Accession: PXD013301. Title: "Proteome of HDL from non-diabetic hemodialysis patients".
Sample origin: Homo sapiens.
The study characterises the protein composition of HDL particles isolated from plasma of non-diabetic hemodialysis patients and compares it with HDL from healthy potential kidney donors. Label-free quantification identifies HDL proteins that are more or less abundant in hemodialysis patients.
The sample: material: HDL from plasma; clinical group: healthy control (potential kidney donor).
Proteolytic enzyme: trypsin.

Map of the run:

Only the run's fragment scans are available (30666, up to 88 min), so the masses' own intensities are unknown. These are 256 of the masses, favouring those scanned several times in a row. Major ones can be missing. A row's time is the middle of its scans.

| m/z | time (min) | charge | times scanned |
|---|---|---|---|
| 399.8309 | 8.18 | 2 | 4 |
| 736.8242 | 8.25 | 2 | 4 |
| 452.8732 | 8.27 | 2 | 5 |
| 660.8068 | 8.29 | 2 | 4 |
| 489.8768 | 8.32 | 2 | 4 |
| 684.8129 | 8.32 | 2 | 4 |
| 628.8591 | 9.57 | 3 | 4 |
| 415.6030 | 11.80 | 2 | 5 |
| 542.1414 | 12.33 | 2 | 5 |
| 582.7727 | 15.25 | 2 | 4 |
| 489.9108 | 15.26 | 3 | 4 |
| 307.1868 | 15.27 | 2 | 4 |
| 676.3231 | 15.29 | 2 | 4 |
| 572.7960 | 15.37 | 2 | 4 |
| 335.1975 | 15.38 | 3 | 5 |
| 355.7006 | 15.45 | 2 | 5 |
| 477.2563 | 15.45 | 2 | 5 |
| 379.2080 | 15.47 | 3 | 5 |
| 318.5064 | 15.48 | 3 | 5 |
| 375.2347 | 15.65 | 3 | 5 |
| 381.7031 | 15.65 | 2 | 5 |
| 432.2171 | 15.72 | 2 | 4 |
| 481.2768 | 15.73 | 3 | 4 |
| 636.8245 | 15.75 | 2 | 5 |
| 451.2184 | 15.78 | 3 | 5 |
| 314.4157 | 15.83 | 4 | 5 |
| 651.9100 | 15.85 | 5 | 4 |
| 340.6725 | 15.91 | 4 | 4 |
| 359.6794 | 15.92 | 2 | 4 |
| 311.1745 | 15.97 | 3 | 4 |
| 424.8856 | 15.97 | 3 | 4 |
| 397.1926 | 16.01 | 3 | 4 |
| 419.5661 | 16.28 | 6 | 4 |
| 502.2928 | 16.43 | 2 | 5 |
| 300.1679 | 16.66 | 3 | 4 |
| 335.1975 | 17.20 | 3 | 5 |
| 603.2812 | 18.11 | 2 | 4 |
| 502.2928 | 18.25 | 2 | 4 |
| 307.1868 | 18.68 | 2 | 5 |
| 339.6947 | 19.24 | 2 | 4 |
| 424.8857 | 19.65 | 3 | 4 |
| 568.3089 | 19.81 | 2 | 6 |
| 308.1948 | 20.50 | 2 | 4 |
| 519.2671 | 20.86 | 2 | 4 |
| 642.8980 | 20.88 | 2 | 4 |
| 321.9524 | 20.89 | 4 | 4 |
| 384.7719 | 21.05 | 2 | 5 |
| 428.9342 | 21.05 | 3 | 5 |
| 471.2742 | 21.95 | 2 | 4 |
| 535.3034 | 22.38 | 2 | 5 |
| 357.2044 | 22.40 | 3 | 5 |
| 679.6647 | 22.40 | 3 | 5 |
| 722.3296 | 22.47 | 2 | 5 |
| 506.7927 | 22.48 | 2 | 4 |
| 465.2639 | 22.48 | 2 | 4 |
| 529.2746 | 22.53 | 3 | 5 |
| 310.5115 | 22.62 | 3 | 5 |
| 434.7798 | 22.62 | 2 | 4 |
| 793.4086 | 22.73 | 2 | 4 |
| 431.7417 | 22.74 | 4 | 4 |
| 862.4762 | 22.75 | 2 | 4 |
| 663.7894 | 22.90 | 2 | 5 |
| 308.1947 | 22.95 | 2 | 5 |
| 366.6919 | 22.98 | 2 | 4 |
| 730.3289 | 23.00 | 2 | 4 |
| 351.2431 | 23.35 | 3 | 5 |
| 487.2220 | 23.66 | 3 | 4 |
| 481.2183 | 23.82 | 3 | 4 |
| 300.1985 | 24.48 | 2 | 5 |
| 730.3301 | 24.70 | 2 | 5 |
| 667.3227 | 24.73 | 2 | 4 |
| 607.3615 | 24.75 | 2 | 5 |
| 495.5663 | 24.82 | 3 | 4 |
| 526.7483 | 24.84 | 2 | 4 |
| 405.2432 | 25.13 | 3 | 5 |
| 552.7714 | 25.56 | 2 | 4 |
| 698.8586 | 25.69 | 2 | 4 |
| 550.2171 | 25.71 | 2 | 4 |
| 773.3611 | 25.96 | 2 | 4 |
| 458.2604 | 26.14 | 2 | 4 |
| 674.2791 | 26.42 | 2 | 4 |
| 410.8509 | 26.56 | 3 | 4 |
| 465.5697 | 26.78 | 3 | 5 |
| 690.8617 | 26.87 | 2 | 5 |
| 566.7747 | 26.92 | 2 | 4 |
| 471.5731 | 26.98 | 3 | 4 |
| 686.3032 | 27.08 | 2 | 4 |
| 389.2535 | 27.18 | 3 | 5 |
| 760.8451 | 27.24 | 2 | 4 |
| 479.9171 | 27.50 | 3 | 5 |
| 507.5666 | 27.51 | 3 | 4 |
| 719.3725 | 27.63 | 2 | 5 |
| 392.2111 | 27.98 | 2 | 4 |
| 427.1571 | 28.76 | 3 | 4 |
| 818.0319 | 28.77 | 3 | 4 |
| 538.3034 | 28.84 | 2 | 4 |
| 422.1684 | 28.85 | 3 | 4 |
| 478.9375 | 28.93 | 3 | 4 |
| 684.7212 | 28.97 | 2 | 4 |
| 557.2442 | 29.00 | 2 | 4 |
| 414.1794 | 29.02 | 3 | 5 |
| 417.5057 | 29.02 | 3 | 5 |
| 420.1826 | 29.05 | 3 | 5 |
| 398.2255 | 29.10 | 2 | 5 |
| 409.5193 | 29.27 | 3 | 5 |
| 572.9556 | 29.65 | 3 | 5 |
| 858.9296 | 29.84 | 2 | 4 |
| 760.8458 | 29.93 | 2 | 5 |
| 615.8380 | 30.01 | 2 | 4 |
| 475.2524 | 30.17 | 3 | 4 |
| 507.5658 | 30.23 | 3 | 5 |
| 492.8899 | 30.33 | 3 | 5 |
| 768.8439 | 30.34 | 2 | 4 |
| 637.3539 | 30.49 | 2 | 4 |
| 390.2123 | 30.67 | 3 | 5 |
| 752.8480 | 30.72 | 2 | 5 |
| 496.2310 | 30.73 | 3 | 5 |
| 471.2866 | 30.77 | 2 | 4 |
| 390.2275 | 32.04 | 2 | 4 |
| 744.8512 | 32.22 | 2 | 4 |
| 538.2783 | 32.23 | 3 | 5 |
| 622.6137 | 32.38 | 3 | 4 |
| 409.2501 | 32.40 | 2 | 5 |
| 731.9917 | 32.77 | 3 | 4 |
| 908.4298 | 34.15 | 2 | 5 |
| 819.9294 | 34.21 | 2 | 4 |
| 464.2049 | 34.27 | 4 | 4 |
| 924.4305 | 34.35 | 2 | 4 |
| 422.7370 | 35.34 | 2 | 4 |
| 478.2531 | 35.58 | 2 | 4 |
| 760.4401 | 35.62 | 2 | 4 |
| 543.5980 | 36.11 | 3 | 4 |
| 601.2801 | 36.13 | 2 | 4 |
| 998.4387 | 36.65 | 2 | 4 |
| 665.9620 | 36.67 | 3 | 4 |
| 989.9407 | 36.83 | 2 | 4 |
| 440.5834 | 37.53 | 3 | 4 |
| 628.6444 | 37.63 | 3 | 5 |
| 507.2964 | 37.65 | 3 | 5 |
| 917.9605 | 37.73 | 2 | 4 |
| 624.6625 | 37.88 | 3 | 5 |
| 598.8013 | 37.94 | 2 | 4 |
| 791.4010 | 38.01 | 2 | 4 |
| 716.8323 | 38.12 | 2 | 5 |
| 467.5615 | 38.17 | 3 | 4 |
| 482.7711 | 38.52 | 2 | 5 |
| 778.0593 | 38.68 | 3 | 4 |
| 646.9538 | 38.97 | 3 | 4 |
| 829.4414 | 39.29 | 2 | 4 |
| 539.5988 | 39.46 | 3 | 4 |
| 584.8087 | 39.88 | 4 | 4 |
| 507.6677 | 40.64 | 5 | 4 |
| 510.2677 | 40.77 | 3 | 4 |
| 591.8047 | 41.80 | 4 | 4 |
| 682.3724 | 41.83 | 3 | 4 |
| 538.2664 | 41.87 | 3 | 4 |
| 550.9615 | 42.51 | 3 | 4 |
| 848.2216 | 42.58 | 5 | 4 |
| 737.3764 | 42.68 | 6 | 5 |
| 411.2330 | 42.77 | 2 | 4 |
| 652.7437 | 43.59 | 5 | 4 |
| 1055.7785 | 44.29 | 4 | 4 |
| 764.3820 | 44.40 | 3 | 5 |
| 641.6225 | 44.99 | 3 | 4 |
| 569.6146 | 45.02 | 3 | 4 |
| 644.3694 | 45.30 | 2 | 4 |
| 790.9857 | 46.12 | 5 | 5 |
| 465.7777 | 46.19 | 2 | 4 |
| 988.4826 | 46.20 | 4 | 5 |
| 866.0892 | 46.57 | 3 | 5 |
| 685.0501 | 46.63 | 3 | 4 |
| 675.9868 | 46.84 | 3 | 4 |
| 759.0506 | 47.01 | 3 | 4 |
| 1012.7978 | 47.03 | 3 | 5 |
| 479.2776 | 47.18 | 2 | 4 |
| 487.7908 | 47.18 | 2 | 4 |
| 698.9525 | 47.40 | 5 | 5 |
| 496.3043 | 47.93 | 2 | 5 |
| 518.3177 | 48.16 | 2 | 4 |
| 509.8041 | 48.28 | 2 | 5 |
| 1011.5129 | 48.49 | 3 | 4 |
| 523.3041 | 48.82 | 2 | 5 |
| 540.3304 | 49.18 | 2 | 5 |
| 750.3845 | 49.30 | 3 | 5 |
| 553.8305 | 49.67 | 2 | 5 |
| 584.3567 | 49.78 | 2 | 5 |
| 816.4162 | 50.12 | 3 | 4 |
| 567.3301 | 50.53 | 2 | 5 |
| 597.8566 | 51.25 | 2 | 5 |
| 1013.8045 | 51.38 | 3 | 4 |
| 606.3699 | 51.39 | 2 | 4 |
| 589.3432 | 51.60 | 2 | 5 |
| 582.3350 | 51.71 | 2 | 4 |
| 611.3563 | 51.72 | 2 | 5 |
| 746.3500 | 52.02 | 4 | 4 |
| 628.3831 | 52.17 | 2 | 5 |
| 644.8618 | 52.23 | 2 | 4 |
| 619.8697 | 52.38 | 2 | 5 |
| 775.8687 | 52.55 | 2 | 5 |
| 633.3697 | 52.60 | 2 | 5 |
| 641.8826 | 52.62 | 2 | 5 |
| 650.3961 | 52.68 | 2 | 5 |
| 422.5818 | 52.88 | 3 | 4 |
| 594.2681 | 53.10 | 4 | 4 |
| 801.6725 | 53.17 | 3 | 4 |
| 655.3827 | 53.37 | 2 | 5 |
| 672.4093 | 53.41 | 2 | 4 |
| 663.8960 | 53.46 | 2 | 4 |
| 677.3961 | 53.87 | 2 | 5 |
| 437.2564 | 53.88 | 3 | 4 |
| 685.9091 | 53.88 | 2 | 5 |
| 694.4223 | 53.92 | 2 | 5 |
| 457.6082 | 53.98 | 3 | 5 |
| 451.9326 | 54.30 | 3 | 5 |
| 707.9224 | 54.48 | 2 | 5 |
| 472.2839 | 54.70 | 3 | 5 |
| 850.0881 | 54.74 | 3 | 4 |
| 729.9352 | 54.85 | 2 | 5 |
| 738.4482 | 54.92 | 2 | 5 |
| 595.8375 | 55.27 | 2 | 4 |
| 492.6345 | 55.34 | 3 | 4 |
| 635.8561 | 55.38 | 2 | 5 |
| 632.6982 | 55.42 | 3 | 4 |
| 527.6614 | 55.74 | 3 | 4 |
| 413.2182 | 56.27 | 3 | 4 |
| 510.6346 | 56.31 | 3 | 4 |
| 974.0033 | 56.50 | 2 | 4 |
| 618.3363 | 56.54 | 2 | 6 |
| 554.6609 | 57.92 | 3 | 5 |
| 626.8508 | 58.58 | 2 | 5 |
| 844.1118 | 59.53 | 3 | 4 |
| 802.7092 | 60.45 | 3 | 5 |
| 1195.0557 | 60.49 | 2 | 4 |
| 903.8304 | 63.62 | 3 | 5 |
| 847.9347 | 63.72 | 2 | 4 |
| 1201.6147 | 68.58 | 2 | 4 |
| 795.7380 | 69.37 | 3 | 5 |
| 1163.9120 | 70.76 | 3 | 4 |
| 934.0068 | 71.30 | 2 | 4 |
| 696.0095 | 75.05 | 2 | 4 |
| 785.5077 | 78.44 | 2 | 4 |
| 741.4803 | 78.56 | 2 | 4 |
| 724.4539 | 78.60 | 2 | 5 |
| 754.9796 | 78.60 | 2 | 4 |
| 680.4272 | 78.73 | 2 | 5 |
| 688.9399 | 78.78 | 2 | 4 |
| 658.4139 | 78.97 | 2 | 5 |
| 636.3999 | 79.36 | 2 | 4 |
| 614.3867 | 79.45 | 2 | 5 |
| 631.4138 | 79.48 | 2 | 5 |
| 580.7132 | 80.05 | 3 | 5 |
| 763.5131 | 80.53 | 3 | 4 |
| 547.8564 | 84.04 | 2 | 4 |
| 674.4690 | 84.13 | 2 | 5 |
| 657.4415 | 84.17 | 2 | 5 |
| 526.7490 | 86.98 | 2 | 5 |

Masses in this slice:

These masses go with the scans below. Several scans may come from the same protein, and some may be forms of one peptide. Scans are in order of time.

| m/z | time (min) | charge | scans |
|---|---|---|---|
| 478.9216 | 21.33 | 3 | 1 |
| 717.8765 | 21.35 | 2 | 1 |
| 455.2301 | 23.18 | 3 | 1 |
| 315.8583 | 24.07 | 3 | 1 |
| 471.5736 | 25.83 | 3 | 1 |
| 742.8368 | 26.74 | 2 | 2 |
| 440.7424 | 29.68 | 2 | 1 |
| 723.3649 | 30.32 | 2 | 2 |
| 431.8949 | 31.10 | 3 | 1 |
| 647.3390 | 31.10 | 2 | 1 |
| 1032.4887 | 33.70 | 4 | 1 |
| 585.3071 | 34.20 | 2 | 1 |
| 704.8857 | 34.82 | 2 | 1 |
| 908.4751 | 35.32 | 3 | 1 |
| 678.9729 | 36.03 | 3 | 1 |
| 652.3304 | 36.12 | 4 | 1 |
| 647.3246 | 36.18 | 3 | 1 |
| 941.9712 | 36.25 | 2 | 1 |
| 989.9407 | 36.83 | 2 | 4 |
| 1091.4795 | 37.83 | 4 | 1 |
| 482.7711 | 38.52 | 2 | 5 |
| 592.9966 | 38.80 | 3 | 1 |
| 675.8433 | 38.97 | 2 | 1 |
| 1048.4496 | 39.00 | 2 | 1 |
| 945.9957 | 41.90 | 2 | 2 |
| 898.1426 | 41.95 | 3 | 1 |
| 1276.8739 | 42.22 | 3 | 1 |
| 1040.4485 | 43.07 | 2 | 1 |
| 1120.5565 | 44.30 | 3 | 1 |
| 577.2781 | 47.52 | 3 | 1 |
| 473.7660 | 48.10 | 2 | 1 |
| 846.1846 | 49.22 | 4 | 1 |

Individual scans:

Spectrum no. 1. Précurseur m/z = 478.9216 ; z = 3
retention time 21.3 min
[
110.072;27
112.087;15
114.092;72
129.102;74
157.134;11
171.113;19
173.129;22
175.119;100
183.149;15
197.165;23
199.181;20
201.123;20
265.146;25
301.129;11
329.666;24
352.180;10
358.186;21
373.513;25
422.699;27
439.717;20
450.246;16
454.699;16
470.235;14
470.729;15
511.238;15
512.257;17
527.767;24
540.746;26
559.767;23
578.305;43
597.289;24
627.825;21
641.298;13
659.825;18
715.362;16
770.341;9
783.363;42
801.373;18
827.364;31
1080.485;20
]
Ranked matches:
#1 KIISDYHQQFR [0.99]
Identified fragments:
ion	m/z
imm H	110.072
imm R-NH3	112.087
y(1)	175.119
y(5)²⁺	358.186
y(6)²⁺	439.717
y(3)	450.246
y(8)²⁺	540.746
y(4)	578.305
y(9)²⁺	597.289
y(5)	715.362
y(8)	1080.485

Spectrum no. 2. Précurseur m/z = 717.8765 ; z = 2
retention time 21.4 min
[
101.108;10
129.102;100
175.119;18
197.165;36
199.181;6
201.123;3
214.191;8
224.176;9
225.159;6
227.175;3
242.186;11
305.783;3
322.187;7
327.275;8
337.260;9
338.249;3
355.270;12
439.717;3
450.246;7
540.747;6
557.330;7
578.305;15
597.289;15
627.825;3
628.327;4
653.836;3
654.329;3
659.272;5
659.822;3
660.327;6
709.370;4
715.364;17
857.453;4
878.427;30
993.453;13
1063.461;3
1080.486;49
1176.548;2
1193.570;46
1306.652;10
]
The same neutral mass as scan 1, in a different charge state and at about the same time. Shared peaks include that scan's y(1), y(3), y(4), y(5), y(6)²⁺, y(8), y(8)²⁺ and y(9)²⁺.
Ranked matches:
#1 KIISDYHQQFR [0.99]
Identified fragments:
ion	m/z
a(1)	101.108
y(1)	175.119
internal-II-CO	199.181
internal-IS	201.123
a(2)	214.191
b(2)-H2O	224.176
b(2)-NH3	225.159
internal-II	227.175
b(2)	242.186
y(2)	322.187
a(3)	327.275
b(3)-H2O	337.260
b(3)	355.270
y(6)²⁺	439.717
y(3)	450.246
y(8)²⁺	540.747
b(5)	557.330
y(4)	578.305
y(9)²⁺	597.289
y(10)²⁺	653.836
p-NH3²⁺	709.370
y(5)	715.364
b(7)	857.453
y(6)	878.427
y(7)	993.453
y(8)-NH3	1063.461
y(8)	1080.486
y(9)-NH3	1176.548
y(9)	1193.570
y(10)	1306.652

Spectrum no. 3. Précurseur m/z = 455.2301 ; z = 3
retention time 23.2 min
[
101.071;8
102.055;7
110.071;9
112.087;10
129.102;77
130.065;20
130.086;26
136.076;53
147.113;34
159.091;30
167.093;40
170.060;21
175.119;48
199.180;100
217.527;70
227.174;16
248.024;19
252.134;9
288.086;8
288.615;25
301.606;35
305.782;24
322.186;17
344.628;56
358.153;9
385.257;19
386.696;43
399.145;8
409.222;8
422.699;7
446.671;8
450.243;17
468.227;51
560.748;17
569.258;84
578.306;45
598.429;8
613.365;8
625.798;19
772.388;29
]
Against scan 2, this peptide measures about 71.07 Da lighter. The peaks in common include that scan's y(1), y(2), y(3) and y(4).
Ranked matches:
#1 IISDYH(cam)QQFR [0.90]
Identified fragments:
ion	m/z
imm Q	101.071
imm H	110.071
imm R-NH3	112.087
imm Y	136.076
y(1)	175.119
a(2)	199.180
b(2)	227.174
y(2)	322.186
internal-YH(cam)	358.153
y(5)²⁺	386.696
y(3)	450.243
y(6)²⁺	468.227
y(8)-NH3²⁺	560.748
y(8)²⁺	569.258
y(4)	578.306
y(9)²⁺	625.798
y(5)	772.388

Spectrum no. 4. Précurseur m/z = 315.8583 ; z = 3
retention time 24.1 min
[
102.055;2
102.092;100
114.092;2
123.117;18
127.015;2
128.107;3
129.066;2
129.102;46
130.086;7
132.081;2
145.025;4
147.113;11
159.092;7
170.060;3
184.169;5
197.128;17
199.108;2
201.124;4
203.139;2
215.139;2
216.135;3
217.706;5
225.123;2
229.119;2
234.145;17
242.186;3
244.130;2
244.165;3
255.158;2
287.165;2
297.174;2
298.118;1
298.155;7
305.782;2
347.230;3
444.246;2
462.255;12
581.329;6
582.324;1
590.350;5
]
Ranked matches:
#1 ELLKDLSK [0.99]
Identified fragments:
ion	m/z
a(1)	102.055
y(1)-H2O	129.102
y(1)-NH3	130.086
y(1)	147.113
a(2)	215.139
y(2)-H2O	216.135
b(2)-H2O	225.123
y(2)	234.145
y(5)-NH3²⁺	287.165
y(3)	347.230
y(4)-H2O	444.246
y(4)	462.255
b(5)-H2O	581.329
y(5)	590.350

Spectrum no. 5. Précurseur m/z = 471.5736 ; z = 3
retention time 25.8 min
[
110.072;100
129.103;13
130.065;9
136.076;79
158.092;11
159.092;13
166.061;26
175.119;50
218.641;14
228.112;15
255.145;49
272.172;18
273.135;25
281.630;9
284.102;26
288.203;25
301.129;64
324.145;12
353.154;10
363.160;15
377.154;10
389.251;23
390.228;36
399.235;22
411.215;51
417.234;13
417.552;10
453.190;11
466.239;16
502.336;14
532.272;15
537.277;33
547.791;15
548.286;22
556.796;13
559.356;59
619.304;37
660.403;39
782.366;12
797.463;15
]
Ranked matches:
#1 YHWEHTGLTLR [0.99]
Identified fragments:
ion	m/z
imm H	110.072
imm Y	136.076
y(1)-NH3	158.092
imm W	159.092
y(1)	175.119
a(2)	273.135
y(2)	288.203
b(2)	301.129
internal-HW	324.145
b(5)²⁺	377.154
y(3)	389.251
y(7)-H2O²⁺	390.228
y(7)²⁺	399.235
internal-HWE	453.190
y(4)	502.336
y(9)-H2O²⁺	547.791
y(9)-NH3²⁺	548.286
y(9)²⁺	556.796
y(5)	559.356
y(6)	660.403
y(7)	797.463

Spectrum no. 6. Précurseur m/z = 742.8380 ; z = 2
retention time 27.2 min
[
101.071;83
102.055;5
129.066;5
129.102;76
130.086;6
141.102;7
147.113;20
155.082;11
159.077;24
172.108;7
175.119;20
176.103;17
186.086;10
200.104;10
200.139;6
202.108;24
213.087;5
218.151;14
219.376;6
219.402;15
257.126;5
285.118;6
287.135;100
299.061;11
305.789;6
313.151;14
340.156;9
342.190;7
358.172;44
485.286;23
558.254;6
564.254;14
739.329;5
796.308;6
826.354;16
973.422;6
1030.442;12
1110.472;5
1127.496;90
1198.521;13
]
Ranked matches:
#1 TGQAPGFSYT(fo)DANK [0.80]
#2 TGQAPGFS(fo)YTDANK [0.05]
Localization is not certain.
Identified fragments (top candidate):
ion	m/z
imm Q	101.071
y(1)-H2O	129.102
y(1)-NH3	130.086
y(1)	147.113
internal-PG	155.082
b(2)	159.077
internal-QA-CO	172.108
internal-GQ	186.086
internal-QA	200.104
internal-GQA	257.126
b(3)	287.135
b(4)-H2O	340.156
b(4)	358.172
y(5)-H2O	558.254
y(10)²⁺	564.254
y(6)	739.329
y(7)	826.354
y(8)	973.422
y(9)	1030.442
y(10)-NH3	1110.472
y(10)	1127.496
y(11)	1198.521

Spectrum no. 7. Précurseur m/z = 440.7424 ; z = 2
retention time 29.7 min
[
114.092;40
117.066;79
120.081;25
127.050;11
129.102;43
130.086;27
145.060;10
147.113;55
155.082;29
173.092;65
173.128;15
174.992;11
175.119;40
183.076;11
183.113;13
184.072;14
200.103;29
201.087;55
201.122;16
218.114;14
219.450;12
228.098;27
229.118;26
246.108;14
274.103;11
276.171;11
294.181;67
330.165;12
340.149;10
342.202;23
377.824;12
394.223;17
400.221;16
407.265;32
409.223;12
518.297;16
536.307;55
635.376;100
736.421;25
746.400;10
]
Ranked matches:
#1 LESGSIFK [0.45]
Identified fragments:
ion	m/z
imm F	120.081
y(1)-H2O	129.102
y(1)-NH3	130.086
y(1)	147.113
y(2)-H2O	276.171
y(2)	294.181
b(3)	330.165
y(3)	407.265

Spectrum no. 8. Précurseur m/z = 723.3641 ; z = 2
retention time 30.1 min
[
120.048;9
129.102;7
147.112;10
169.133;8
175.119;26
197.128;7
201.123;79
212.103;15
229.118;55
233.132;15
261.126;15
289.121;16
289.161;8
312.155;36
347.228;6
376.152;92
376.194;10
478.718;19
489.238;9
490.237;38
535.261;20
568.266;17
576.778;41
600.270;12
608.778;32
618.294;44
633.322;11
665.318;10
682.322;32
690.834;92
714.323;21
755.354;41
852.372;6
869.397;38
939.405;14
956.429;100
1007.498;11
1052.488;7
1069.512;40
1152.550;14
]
Ranked matches: none found

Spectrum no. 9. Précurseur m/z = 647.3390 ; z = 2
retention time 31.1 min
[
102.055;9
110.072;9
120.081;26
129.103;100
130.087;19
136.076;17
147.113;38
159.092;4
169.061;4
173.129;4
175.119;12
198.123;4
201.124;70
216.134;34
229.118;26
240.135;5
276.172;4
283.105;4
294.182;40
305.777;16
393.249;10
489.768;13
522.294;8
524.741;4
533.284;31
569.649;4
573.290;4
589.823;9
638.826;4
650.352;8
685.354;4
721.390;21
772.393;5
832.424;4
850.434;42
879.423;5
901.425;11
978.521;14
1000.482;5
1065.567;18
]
Ranked matches:
#1 DLSKEAQEVFK [0.99]
Identified fragments:
ion	m/z
imm E	102.055
imm F	120.081
y(1)-H2O	129.103
y(1)-NH3	130.087
y(1)	147.113
internal-SK-H2O	198.123
a(2)	201.124
internal-SK	216.134
b(2)	229.118
y(2)-H2O	276.172
y(2)	294.182
y(3)	393.249
y(8)²⁺	489.768
y(4)	522.294
y(9)²⁺	533.284
b(5)	573.290
y(10)²⁺	589.823
p-NH3²⁺	638.826
y(5)	650.352
y(6)	721.390
b(7)	772.393
y(7)-H2O	832.424
y(7)	850.434
b(8)	901.425
y(8)	978.521
y(9)	1065.567

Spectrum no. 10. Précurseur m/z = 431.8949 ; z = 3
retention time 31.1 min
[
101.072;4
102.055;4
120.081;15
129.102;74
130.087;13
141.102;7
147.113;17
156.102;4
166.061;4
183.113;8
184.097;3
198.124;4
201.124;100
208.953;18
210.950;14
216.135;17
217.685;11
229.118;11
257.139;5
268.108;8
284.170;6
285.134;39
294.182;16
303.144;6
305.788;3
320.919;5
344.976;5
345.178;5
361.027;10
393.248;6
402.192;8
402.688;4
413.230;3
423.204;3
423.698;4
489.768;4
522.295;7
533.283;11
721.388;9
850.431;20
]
Same neutral mass as scan 9, at another charge and at about the same time. The peaks in common include scan 9's y(1), y(2), y(3), y(4), y(6), y(7), y(8)²⁺ and y(9)²⁺.
Ranked matches:
#1 DLSKEAQEVFK [0.99]
Identified fragments:
ion	m/z
imm Q	101.072
imm E	102.055
imm F	120.081
y(1)-H2O	129.102
y(1)-NH3	130.087
y(1)	147.113
internal-SK-H2O	198.124
a(2)	201.124
internal-SK	216.135
b(2)	229.118
y(2)	294.182
internal-SKE	345.178
y(3)	393.248
y(8)²⁺	489.768
y(4)	522.295
y(9)²⁺	533.283
y(6)	721.388
y(7)	850.431

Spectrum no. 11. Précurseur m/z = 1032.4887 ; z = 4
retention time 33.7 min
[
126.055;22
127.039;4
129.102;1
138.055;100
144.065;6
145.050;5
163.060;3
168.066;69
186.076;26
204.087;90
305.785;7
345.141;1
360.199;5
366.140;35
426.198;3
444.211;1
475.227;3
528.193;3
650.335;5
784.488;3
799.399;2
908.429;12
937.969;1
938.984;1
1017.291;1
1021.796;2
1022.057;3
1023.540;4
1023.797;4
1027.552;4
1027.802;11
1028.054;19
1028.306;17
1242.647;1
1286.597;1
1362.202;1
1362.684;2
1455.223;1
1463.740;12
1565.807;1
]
Ranked matches:
#1 ADGTVNQIEGEATPVN(HexNAc3Hex4Fuc1)LTEPAKLEVK [0.90]
Identified fragments:
ion	m/z
y(1)-H2O	129.102
oxonium HexNAc fragment	138.055
oxonium HexNAc fragment	144.065
oxonium HexNAc-2H2O	168.066
oxonium HexNAc-H2O	186.076
oxonium HexNAc	204.087
b(4)	345.141
oxonium HexHexNAc	366.140
b(5)-H2O	426.198
b(5)	444.211
oxonium Hex2HexNAc	528.193
y(7)	784.488
b(8)	799.399
b(13)	1286.597
Y0²⁺	1362.202
Y1²⁺	1463.740

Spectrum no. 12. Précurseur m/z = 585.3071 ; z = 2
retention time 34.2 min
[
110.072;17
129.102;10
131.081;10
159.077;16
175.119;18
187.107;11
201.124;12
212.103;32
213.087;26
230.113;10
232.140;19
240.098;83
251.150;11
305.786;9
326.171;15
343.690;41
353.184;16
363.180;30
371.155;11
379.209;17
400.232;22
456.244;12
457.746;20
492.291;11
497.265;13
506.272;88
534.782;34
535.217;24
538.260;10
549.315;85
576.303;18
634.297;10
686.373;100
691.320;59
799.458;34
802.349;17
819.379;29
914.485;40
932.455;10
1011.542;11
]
Ranked matches:
#1 TGPN(deam)LHGLFGR [0.99]
Identified fragments:
ion	m/z
imm H	110.072
a(2)	131.081
b(2)	159.077
y(1)	175.119
internal-PN(deam)	213.087
y(2)	232.140
internal-LH	251.150
internal-PN(deam)L	326.171
y(6)²⁺	343.690
b(4)	371.155
y(3)	379.209
y(7)²⁺	400.232
y(8)²⁺	457.746
y(4)	492.291
y(9)²⁺	506.272
y(10)²⁺	534.782
y(5)	549.315
p-H2O²⁺	576.303
y(6)	686.373
y(7)	799.458
y(8)	914.485
y(9)	1011.542

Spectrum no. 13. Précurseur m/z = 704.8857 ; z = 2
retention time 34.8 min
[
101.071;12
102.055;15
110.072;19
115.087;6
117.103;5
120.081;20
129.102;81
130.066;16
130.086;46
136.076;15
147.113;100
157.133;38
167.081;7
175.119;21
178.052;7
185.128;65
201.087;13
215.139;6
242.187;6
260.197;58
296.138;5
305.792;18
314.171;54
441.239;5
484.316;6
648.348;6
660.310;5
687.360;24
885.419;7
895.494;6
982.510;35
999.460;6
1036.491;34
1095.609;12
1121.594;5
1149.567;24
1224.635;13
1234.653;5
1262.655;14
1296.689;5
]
Ranked matches:
#1 IAELSATAQEIIK + a sodium ion in place of a proton (+21.982 Da) (site open) [0.90]
Identified fragments:
ion	m/z
imm Q	101.071
imm E	102.055
y(1)-H2O	129.102
y(1)-NH3	130.086
y(1)	147.113
a(2)	157.133
b(2)	185.128
internal-AE	201.087
y(2)-H2O	242.187
y(2)	260.197
b(3)	314.171
y(12)²⁺	648.348
y(8)	895.494
y(9)	982.510
b(10)	1036.491
y(10)	1095.609
b(11)	1149.567
y(11)	1224.635
b(12)	1262.655

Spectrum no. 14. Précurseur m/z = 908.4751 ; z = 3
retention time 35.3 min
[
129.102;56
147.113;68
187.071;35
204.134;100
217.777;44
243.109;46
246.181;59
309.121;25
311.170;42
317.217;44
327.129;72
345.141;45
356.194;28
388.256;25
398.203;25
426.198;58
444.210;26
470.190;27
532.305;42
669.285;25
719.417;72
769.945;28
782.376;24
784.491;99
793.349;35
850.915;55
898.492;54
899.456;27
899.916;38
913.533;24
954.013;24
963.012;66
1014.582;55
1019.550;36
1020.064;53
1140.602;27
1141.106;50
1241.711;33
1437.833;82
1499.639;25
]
Ranked matches:
#1 ADGTVNQIEGEATPVNLTEPAKLEVK [0.99]
Identified fragments:
ion	m/z
y(1)-H2O	129.102
y(1)	147.113
b(2)	187.071
internal-NQ	243.109
y(2)	246.181
internal-PVN	311.170
b(4)-H2O	327.129
b(4)	345.141
internal-NQI	356.194
b(5)-H2O	426.198
b(5)	444.210
b(7)-NH3	669.285
y(13)²⁺	719.417
y(14)²⁺	769.945
y(7)	784.491
y(17)²⁺	898.492
y(8)	913.533
y(18)-H2O²⁺	954.013
y(18)²⁺	963.012
y(9)	1014.582
y(19)²⁺	1019.550
y(21)²⁺	1140.602
y(21)²⁺ isotope	1141.106
y(11)	1241.711
y(13)	1437.833
Probable co-eluting peptide: DSGRDYVSQFEGSALGK [z=2] - y(2) 204.134, y(3) 317.217, y(4) 388.256, y(6) 532.305, b(7) 793.349, b(14) 1499.639

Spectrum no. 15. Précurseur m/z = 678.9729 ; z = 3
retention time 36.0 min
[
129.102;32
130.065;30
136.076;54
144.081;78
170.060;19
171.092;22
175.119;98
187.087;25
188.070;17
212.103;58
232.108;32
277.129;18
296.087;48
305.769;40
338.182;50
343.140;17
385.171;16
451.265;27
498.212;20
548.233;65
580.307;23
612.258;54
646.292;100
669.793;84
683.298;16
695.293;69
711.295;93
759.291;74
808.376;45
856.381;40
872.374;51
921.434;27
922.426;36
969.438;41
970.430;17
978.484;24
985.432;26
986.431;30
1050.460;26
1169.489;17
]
Ranked matches:
#1 (cam)-TPEYYPNAGLIM(ox)NYC(cam)R [0.70]
Identified fragments:
ion	m/z
imm Y	136.076
y(1)	175.119
b(3)	385.171
y(3)	498.212
b(4)	548.233
y(4)	612.258
a(5)	683.298
y(5)-CH4SO	695.293
b(5)	711.295
y(5)	759.291
y(6)-CH4SO	808.376
y(6)	872.374
y(8)-CH4SO	978.484
b(9)	1050.460

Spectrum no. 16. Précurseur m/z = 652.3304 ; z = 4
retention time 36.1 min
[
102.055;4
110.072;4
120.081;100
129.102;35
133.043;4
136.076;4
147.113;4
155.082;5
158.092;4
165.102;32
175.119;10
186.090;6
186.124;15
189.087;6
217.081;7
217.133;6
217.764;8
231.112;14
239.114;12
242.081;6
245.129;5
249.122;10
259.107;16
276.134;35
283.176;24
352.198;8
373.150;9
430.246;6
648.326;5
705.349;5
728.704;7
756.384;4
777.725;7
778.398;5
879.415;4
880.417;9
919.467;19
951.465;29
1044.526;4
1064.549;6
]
Ranked matches:
#1 FQFPGKPGIYTREELC(cam)TM(ox)FIR [0.60]
Identified fragments:
ion	m/z
imm E	102.055
imm F	120.081
imm C(cam)	133.043
imm Y	136.076
internal-PG	155.082
y(1)-NH3	158.092
y(1)	175.119
internal-GK	186.124
internal-FP-CO	217.133
internal-FP	245.129
b(2)-NH3	259.107
b(2)	276.134
internal-PGK	283.176
internal-FPGK	430.246
y(18)³⁺	728.704
y(19)³⁺	777.725
y(15)-CH4SO²⁺	919.467
y(15)²⁺	951.465

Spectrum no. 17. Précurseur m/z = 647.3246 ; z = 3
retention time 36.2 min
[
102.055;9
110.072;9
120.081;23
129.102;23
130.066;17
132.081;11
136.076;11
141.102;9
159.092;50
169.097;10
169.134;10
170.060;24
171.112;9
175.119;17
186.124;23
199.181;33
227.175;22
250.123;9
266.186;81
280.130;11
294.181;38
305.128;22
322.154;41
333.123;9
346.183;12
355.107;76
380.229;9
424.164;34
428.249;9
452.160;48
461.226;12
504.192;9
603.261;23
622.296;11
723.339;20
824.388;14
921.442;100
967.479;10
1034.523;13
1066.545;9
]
Ranked matches:
#1 WYEIEK(cam)IPTTFENGR [0.30]
#2 WYE(cam)IEKIPTTFENGR [0.20]
#3 WYEIE(cam)KIPTTFENGR [0.20]
Localization is not certain.
Identified fragments (top candidate):
ion	m/z
imm E	102.055
imm F	120.081
imm Y	136.076
imm W	159.092
y(1)	175.119
a(2)	322.154
y(3)	346.183
internal-IEK(cam)	428.249
y(8)²⁺	461.226
y(5)	622.296
y(6)	723.339
y(7)	824.388
y(8)	921.442
y(9)	1034.523

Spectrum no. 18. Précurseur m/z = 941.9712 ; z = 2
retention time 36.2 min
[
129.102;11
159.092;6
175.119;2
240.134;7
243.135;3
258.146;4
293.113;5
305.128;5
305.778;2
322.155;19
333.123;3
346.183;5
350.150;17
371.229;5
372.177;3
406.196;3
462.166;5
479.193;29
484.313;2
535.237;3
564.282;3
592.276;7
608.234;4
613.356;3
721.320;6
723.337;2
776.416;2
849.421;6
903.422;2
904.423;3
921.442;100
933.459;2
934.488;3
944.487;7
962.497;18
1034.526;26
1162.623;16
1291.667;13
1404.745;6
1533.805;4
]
Ranked matches:
#1 WYEIEKIPTTFENGR [0.99]
Identified fragments:
ion	m/z
imm W	159.092
y(1)	175.119
internal-EK-H2O	240.134
internal-EI	243.135
internal-EK	258.146
internal-YE	293.113
a(2)	322.155
y(3)	346.183
b(2)	350.150
internal-IEK	371.229
internal-EIE	372.177
internal-YEI	406.196
b(3)	479.193
internal-IEKI	484.313
internal-YEIE	535.237
a(4)	564.282
b(4)	592.276
b(5)	721.320
y(6)	723.337
b(6)	849.421
y(8)-NH3	904.423
y(8)	921.442
p-NH3²⁺	933.459
b(7)-H2O	944.487
b(7)	962.497
y(9)	1034.526
y(10)	1162.623
y(11)	1291.667
y(12)	1404.745

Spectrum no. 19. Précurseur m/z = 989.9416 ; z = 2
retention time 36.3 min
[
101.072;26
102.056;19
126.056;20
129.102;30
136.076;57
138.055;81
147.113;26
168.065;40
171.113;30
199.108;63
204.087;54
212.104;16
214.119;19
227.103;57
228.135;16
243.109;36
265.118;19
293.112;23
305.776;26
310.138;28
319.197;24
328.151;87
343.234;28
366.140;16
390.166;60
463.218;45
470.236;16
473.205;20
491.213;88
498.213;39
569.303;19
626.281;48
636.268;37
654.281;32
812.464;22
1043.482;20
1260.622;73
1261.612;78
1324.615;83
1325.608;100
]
Ranked matches:
#1 TPEYYPNAGLIM(ox)N(deam)YC(cam)R [0.75]
Identified fragments:
ion	m/z
imm E	102.056
imm Y	136.076
a(2)	171.113
b(2)	199.108
internal-NAG	243.109
b(3)-H2O	310.138
b(3)	328.151
internal-PEY	390.166
a(4)	463.218
b(4)-H2O	473.205
b(4)	491.213
y(3)	498.213
a(5)	626.281
b(5)-H2O	636.268
b(5)	654.281
y(11)	1325.608

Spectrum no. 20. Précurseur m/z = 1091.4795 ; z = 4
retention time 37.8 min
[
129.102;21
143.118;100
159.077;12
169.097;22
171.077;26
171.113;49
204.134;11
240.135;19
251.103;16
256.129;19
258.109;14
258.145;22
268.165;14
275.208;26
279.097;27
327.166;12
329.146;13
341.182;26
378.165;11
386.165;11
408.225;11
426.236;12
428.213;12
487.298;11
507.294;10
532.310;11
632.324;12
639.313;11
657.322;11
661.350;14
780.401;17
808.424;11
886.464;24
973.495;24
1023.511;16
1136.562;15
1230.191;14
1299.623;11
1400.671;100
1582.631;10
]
Ranked matches:
#1 GISTSAASPAVGTVGM(ox)DM(ox)DEDDDFSKWNFYYSPQSSPDKK [0.90]
Identified fragments:
ion	m/z
y(1)-H2O	129.102
a(2)	143.118
internal-SA	159.077
internal-PA	169.097
b(2)	171.113
b(3)-H2O	240.135
internal-YS	251.103
internal-ASP	256.129
b(3)	258.145
internal-PAV	268.165
y(2)	275.208
internal-AASP	327.166
b(4)-H2O	341.182
internal-PAVGT	426.236
b(5)-H2O	428.213
b(8)-H2O	657.322
y(6)	661.350
y(8)	886.464
y(9)	973.495
y(10)	1136.562
y(32)³⁺	1230.191
y(11)	1299.623
y(26)²⁺	1582.631

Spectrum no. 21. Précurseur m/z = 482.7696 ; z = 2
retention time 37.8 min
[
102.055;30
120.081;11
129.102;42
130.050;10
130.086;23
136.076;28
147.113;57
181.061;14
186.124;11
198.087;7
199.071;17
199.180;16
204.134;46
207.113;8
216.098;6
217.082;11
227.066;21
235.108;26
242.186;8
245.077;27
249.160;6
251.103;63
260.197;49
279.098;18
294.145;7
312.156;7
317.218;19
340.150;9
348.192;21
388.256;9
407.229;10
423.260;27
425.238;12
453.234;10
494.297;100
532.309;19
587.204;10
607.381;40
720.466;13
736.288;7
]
Ranked matches:
#1 EDLIAYLK [0.99]
Identified fragments:
ion	m/z
a(1)	102.055
y(1)-H2O	129.102
y(1)-NH3	130.086
imm Y	136.076
y(1)	147.113
internal-AY-CO	207.113
a(2)	217.082
b(2)-H2O	227.066
internal-AY	235.108
y(2)-H2O	242.186
b(2)	245.077
y(2)	260.197
b(3)-H2O	340.150
internal-IAY	348.192
y(3)	423.260
b(4)-H2O	453.234
y(4)	494.297
y(5)	607.381
y(6)	720.466

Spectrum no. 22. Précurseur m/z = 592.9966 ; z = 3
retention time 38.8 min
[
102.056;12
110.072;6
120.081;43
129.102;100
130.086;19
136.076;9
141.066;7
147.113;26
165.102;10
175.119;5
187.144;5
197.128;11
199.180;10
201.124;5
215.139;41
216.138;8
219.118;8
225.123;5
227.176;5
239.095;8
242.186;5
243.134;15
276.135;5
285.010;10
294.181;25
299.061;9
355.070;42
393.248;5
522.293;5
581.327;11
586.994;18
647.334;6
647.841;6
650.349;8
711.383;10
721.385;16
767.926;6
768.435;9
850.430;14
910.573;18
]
Compared with scan 9, this peptide measures about 483.30 Da heavier. The peaks in common include that scan's y(1), y(2), y(3), y(4), y(5), y(6) and y(7).
Ranked matches:
#1 ELLKDLSKEAQEVFK [0.99]
Identified fragments:
ion	m/z
a(1)	102.056
imm F	120.081
y(1)-H2O	129.102
y(1)-NH3	130.086
y(1)	147.113
y(3)²⁺	197.128
internal-LL-CO	199.180
internal-LS	201.124
a(2)	215.139
b(2)-H2O	225.123
internal-LL	227.176
internal-LK	242.186
b(2)	243.134
y(2)	294.181
y(3)	393.248
y(4)	522.293
b(5)-H2O	581.327
p-H2O³⁺	586.994
y(11)²⁺	647.334
y(11)²⁺ isotope	647.841
y(5)	650.349
y(12)²⁺	711.383
y(6)	721.385
y(13)²⁺	767.926
y(7)	850.430

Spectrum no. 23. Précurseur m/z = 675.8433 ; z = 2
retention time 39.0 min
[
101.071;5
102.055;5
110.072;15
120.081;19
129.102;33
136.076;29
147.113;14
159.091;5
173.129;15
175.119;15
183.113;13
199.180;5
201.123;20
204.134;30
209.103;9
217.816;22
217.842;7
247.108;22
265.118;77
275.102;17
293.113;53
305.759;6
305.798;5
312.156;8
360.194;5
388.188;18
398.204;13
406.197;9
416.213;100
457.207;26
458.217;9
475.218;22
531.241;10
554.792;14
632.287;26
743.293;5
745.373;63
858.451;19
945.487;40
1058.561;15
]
Ranked matches:
#1 EYLSILTDPDGK [0.99]
Identified fragments:
ion	m/z
a(1)	102.055
y(1)-H2O	129.102
imm Y	136.076
y(1)	147.113
internal-LS-CO	173.129
internal-LS-H2O	183.113
internal-LS	201.123
y(2)	204.134
a(2)	265.118
b(2)-H2O	275.102
b(2)	293.113
b(3)-H2O	388.188
y(4)-H2O	398.204
b(3)	406.197
y(4)	416.213
b(4)-H2O	475.218
y(5)	531.241
y(6)	632.287
y(7)	745.373
y(8)	858.451
y(9)	945.487
y(10)	1058.561

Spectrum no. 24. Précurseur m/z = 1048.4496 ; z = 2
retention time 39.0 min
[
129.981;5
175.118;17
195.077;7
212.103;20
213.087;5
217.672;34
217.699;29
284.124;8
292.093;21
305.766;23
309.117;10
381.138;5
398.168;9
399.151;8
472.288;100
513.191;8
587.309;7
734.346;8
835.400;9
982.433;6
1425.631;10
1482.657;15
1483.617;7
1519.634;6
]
Ranked matches:
#1 NPDADTGPWC(cam)FTM(ox)DPSIR [0.99]
Identified fragments:
ion	m/z
y(1)	175.118
b(2)-NH3	195.077
b(2)	212.103
internal-PD	213.087
internal-PDA	284.124
b(3)-H2O	309.117
b(4)-NH3	381.138
b(4)	398.168
internal-PDAD	399.151
y(4)	472.288
b(5)	513.191
y(5)	587.309
y(6)	734.346
y(7)	835.400
y(17)-H2O²⁺	982.433
y(11)	1425.631
y(12)	1482.657

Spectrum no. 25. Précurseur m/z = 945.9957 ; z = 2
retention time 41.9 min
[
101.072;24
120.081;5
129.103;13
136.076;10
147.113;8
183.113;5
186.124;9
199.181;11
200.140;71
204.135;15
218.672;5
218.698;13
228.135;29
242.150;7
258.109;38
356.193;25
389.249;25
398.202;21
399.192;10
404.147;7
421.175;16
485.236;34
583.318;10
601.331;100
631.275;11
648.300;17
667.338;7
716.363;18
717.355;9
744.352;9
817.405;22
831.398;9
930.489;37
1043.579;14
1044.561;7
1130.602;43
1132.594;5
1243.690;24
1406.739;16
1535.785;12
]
Ranked matches:
#1 NIQEYLSILTDPDGKGK [0.99]
Identified fragments:
ion	m/z
imm Q	101.072
y(1)-H2O	129.103
imm Y	136.076
y(1)	147.113
y(2)-H2O	186.124
a(2)	200.140
y(2)	204.135
b(2)	228.135
internal-IQ	242.150
internal-QE	258.109
b(3)	356.193
y(4)	389.249
internal-PDGK	398.202
internal-QEY	421.175
b(4)	485.236
y(6)-H2O	583.318
y(6)	601.331
b(5)-NH3	631.275
b(5)	648.300
y(7)	716.363
b(6)-NH3	744.352
y(8)	817.405
y(9)	930.489
y(10)	1043.579
y(11)	1130.602
y(12)	1243.690
y(14)	1535.785

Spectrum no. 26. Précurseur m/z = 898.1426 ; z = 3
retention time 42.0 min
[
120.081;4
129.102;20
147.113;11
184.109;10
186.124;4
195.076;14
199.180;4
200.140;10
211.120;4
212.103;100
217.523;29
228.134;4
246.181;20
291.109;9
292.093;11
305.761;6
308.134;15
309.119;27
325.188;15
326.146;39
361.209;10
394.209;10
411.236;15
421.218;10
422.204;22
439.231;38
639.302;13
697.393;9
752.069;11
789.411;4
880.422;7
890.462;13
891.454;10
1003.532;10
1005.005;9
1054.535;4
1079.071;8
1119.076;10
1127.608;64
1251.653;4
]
Ranked matches:
#1 NPNLPPETVDSLK(cam)NILTSNNIDVK [0.15]
#2 NPNLPPE(cam)TVDSLKNILTSNNIDVK [0.10]
#3 NPNLPPETVD(cam)SLKNILTSNNIDVK [0.10]
Localization is not certain.
Identified fragments (top candidate):
ion	m/z
y(1)-H2O	129.102
y(1)	147.113
a(2)	184.109
b(2)-NH3	195.076
internal-NL-CO	200.140
b(2)	212.103
internal-NL	228.134
y(2)	246.181
b(3)-H2O	308.134
b(3)-NH3	309.119
internal-PNL	325.188
b(3)	326.146
y(3)	361.209
a(4)	411.236
b(4)-H2O	421.218
b(4)-NH3	422.204
b(4)	439.231
internal-PPETVD	639.302
y(7)	789.411
y(8)	890.462
y(19)²⁺	1079.071
y(20)-NH3²⁺	1119.076
y(20)²⁺	1127.608

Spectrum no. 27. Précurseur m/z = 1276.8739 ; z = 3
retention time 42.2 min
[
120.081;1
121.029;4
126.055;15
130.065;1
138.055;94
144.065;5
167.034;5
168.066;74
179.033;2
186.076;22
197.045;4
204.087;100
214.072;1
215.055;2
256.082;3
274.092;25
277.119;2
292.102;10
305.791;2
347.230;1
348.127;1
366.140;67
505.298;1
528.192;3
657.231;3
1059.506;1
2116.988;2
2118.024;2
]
Ranked matches: none found

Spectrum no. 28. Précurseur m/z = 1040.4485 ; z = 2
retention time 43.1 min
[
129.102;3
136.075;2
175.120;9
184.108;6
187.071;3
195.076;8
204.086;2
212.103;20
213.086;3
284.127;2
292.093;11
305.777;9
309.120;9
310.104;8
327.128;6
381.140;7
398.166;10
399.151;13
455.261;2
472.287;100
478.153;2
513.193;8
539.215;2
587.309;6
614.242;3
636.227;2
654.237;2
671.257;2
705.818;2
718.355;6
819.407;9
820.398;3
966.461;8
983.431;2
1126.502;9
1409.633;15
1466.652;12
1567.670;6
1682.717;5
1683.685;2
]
Against scan 24, this peptide measures about 16.00 Da lighter. Shared peaks include scan 24's b(2), b(4), b(5), y(1), y(4) and y(5). Moved by the same mass: scan 24's y(6) to 718.355, y(7) to 819.407, y(11) to 1409.633, y(12) to 1466.652.
Ranked matches:
#1 NPDADTGPWC(cam)FTMDPSIR [0.99]
Identified fragments:
ion	m/z
y(1)	175.120
a(2)	184.108
internal-DA	187.071
b(2)-NH3	195.076
b(2)	212.103
internal-PD	213.086
b(3)-H2O	309.120
b(3)-NH3	310.104
b(3)	327.128
b(4)-NH3	381.140
b(4)	398.166
internal-PDAD	399.151
y(4)-NH3	455.261
y(4)	472.287
b(5)	513.193
y(5)	587.309
b(6)	614.242
b(7)-NH3	654.237
b(7)	671.257
y(6)	718.355
y(7)	819.407
y(8)	966.461
y(17)²⁺	983.431
y(9)	1126.502
y(11)	1409.633
y(12)	1466.652
y(14)	1682.717

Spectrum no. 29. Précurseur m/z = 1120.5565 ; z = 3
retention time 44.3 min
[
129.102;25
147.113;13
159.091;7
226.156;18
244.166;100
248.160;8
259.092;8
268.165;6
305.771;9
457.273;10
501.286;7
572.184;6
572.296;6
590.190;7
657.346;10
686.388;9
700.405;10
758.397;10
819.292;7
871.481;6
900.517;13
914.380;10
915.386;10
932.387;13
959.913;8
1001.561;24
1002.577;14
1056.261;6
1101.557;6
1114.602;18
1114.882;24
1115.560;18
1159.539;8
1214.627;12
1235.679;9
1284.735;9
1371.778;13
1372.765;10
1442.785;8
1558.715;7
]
Ranked matches:
#1 ESDEETQIKVNWEEEAASGLLTSLKDNVPK [0.90]
Identified fragments:
ion	m/z
y(1)-H2O	129.102
y(1)	147.113
imm W	159.091
y(2)-H2O	226.156
y(2)	244.166
internal-EE	259.092
y(4)	457.273
y(9)²⁺	501.286
b(5)-H2O	572.184
y(5)	572.296
b(5)	590.190
y(13)²⁺	686.388
y(6)	700.405
b(7)	819.292
y(8)	900.517
b(8)-H2O	914.380
b(15)-NH3²⁺	915.386
b(8)	932.387
y(9)	1001.561
p-NH3³⁺	1114.882
b(10)	1159.539
y(22)²⁺	1214.627
y(12)	1284.735
y(13)	1371.778
y(14)	1442.785
b(28)²⁺	1558.715

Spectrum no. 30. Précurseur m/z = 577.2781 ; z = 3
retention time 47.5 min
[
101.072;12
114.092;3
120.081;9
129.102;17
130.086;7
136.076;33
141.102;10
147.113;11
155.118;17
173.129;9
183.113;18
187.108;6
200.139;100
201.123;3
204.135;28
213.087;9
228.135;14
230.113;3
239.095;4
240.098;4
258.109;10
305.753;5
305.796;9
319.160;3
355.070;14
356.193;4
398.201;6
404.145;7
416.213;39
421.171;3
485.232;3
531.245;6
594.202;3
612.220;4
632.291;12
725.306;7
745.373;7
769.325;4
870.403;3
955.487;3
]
Ranked matches: no confident match

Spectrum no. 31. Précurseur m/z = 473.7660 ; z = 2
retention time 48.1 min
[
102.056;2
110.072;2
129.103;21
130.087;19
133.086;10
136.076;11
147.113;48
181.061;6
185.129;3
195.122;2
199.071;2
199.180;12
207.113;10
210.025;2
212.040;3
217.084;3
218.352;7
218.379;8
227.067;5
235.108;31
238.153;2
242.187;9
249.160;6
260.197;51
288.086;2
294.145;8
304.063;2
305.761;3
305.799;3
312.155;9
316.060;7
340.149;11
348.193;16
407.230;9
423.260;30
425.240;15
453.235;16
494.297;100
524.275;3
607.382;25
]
Ranked matches: no reliable match

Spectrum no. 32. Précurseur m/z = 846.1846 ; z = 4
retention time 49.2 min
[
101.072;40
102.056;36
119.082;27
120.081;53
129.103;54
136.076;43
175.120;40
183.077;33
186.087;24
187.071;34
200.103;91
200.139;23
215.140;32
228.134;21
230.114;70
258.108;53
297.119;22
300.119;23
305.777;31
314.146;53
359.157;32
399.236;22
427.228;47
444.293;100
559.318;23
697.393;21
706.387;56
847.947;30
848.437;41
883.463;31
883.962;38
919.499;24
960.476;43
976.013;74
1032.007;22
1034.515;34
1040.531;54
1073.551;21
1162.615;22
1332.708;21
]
Ranked matches:
#1 AQNLYQELLTQEGQASFQGLKDNVFDGLVR [0.99]
Identified fragments:
ion	m/z
imm Q	101.072
imm E	102.056
imm F	120.081
imm Y	136.076
y(1)	175.120
b(2)-NH3	183.077
internal-GQ	186.087
internal-EG	187.071
b(2)	200.103
internal-NL-CO	200.139
internal-LT	215.140
internal-NL	228.134
internal-TQ	230.114
internal-QE	258.108
b(3)-NH3	297.119
b(3)	314.146
internal-TQE	359.157
a(4)	399.236
b(4)	427.228
y(4)	444.293
y(5)	559.318
y(6)	706.387
y(15)²⁺	847.947
y(16)²⁺	883.463
y(16)²⁺ isotope	883.962
y(8)	919.499
b(8)	960.476
y(18)²⁺	976.013
y(19)-NH3²⁺	1032.007
y(9)	1034.515
y(19)²⁺	1040.531
b(9)	1073.551
y(10)	1162.615
y(12)	1332.708

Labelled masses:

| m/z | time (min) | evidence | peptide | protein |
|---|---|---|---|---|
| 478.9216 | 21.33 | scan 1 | KIISDYHQQFR | APOB |
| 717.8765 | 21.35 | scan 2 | KIISDYHQQFR | APOB |
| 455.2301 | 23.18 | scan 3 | IISDYH(cam)QQFR | APOB |
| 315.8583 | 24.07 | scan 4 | ELLKDLSK | APOB |
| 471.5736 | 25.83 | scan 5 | YHWEHTGLTLR | APOB |
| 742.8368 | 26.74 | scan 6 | TGQAPGFSYT(fo)DANK (site uncertain) | CYCS of Bos taurus, a contaminant |
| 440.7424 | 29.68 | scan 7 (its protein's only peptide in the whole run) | LESGSIFK (only a guess) | GSPT2, if the peptide is right (rests on one peptide) |
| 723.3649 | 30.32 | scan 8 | not assigned | - |
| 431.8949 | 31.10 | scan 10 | DLSKEAQEVFK | APOB |
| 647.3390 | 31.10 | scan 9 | DLSKEAQEVFK | APOB |
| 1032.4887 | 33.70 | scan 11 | ADGTVNQIEGEATPVN(HexNAc3Hex4Fuc1)LTEPAKLEVK | APOD |
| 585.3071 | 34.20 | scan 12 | TGPN(deam)LHGLFGR | CYCS of Bos taurus, a contaminant |
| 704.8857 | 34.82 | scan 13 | IAELSATAQEIIK with a sodium ion in place of a proton (+21.982 Da) (unlocalised) | APOB |
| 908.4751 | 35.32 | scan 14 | ADGTVNQIEGEATPVNLTEPAKLEVK | APOD |
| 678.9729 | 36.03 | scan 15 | (cam)-TPEYYPNAGLIM(ox)NYC(cam)R (uncertain) | LPA, if the peptide is right |
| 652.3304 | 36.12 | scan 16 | FQFPGKPGIYTREELC(cam)TM(ox)FIR (uncertain) | APOB, if the peptide is right |
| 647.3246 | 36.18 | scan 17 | WYEIEK(cam)IPTTFENGR (only a guess) | APOD, if the peptide is right |
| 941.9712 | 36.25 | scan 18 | WYEIEKIPTTFENGR | APOD |
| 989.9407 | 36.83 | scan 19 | TPEYYPNAGLIM(ox)N(deam)YC(cam)R (uncertain) | LPA, if the peptide is right |
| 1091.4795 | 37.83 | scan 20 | GISTSAASPAVGTVGM(ox)DM(ox)DEDDDFSKWNFYYSPQSSPDKK | APOB |
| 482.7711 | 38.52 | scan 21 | EDLIAYLK | CYCS of Bos taurus, a contaminant |
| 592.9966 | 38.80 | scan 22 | ELLKDLSKEAQEVFK | APOB |
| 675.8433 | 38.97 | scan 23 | EYLSILTDPDGK | APOB |
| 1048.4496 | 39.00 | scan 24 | NPDADTGPWC(cam)FTM(ox)DPSIR | LPA |
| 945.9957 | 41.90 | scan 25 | NIQEYLSILTDPDGKGK | APOB |
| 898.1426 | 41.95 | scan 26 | NPNLPPETVDSLK(cam)NILTSNNIDVK (only a guess) | APOD, if the peptide is right |
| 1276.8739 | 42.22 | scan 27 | not assigned | - |
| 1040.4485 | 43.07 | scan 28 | NPDADTGPWC(cam)FTMDPSIR | LPA |
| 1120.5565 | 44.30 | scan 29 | ESDEETQIKVNWEEEAASGLLTSLKDNVPK | APOB |
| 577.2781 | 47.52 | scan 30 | not assigned | - |
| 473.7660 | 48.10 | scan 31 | not assigned | - |
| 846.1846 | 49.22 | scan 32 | AQNLYQELLTQEGQASFQGLKDNVFDGLVR | APOB |

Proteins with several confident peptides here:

- Scans 1, 2, 3, 4, 5, 9, 10, 13, 20, 22, 23, 25, 29 and 32: 12 peptides of Apolipoprotein B-100 (APOB, P04114). These scans cover residues 3996-4035, 4047-4076, 4088-4098, 4148-4177, 4271-4285, 4447-4463, 4466-4478 and 4486-4496 of its 4563 residues. Scan 16 may belong here too.
- Scans 6, 12 and 21: 3 peptides of Cytochrome c (CYCS, P62894, Bos taurus), a common contaminant. These scans cover residues 29-39, 41-54 and 93-100 of its 105 residues.
- Scans 11, 14 and 18: 2 peptides of Apolipoprotein D (APOD, P05090). These scans cover residues 46-60 and 83-108 of its 189 residues. Scans 17 and 26 may belong here too.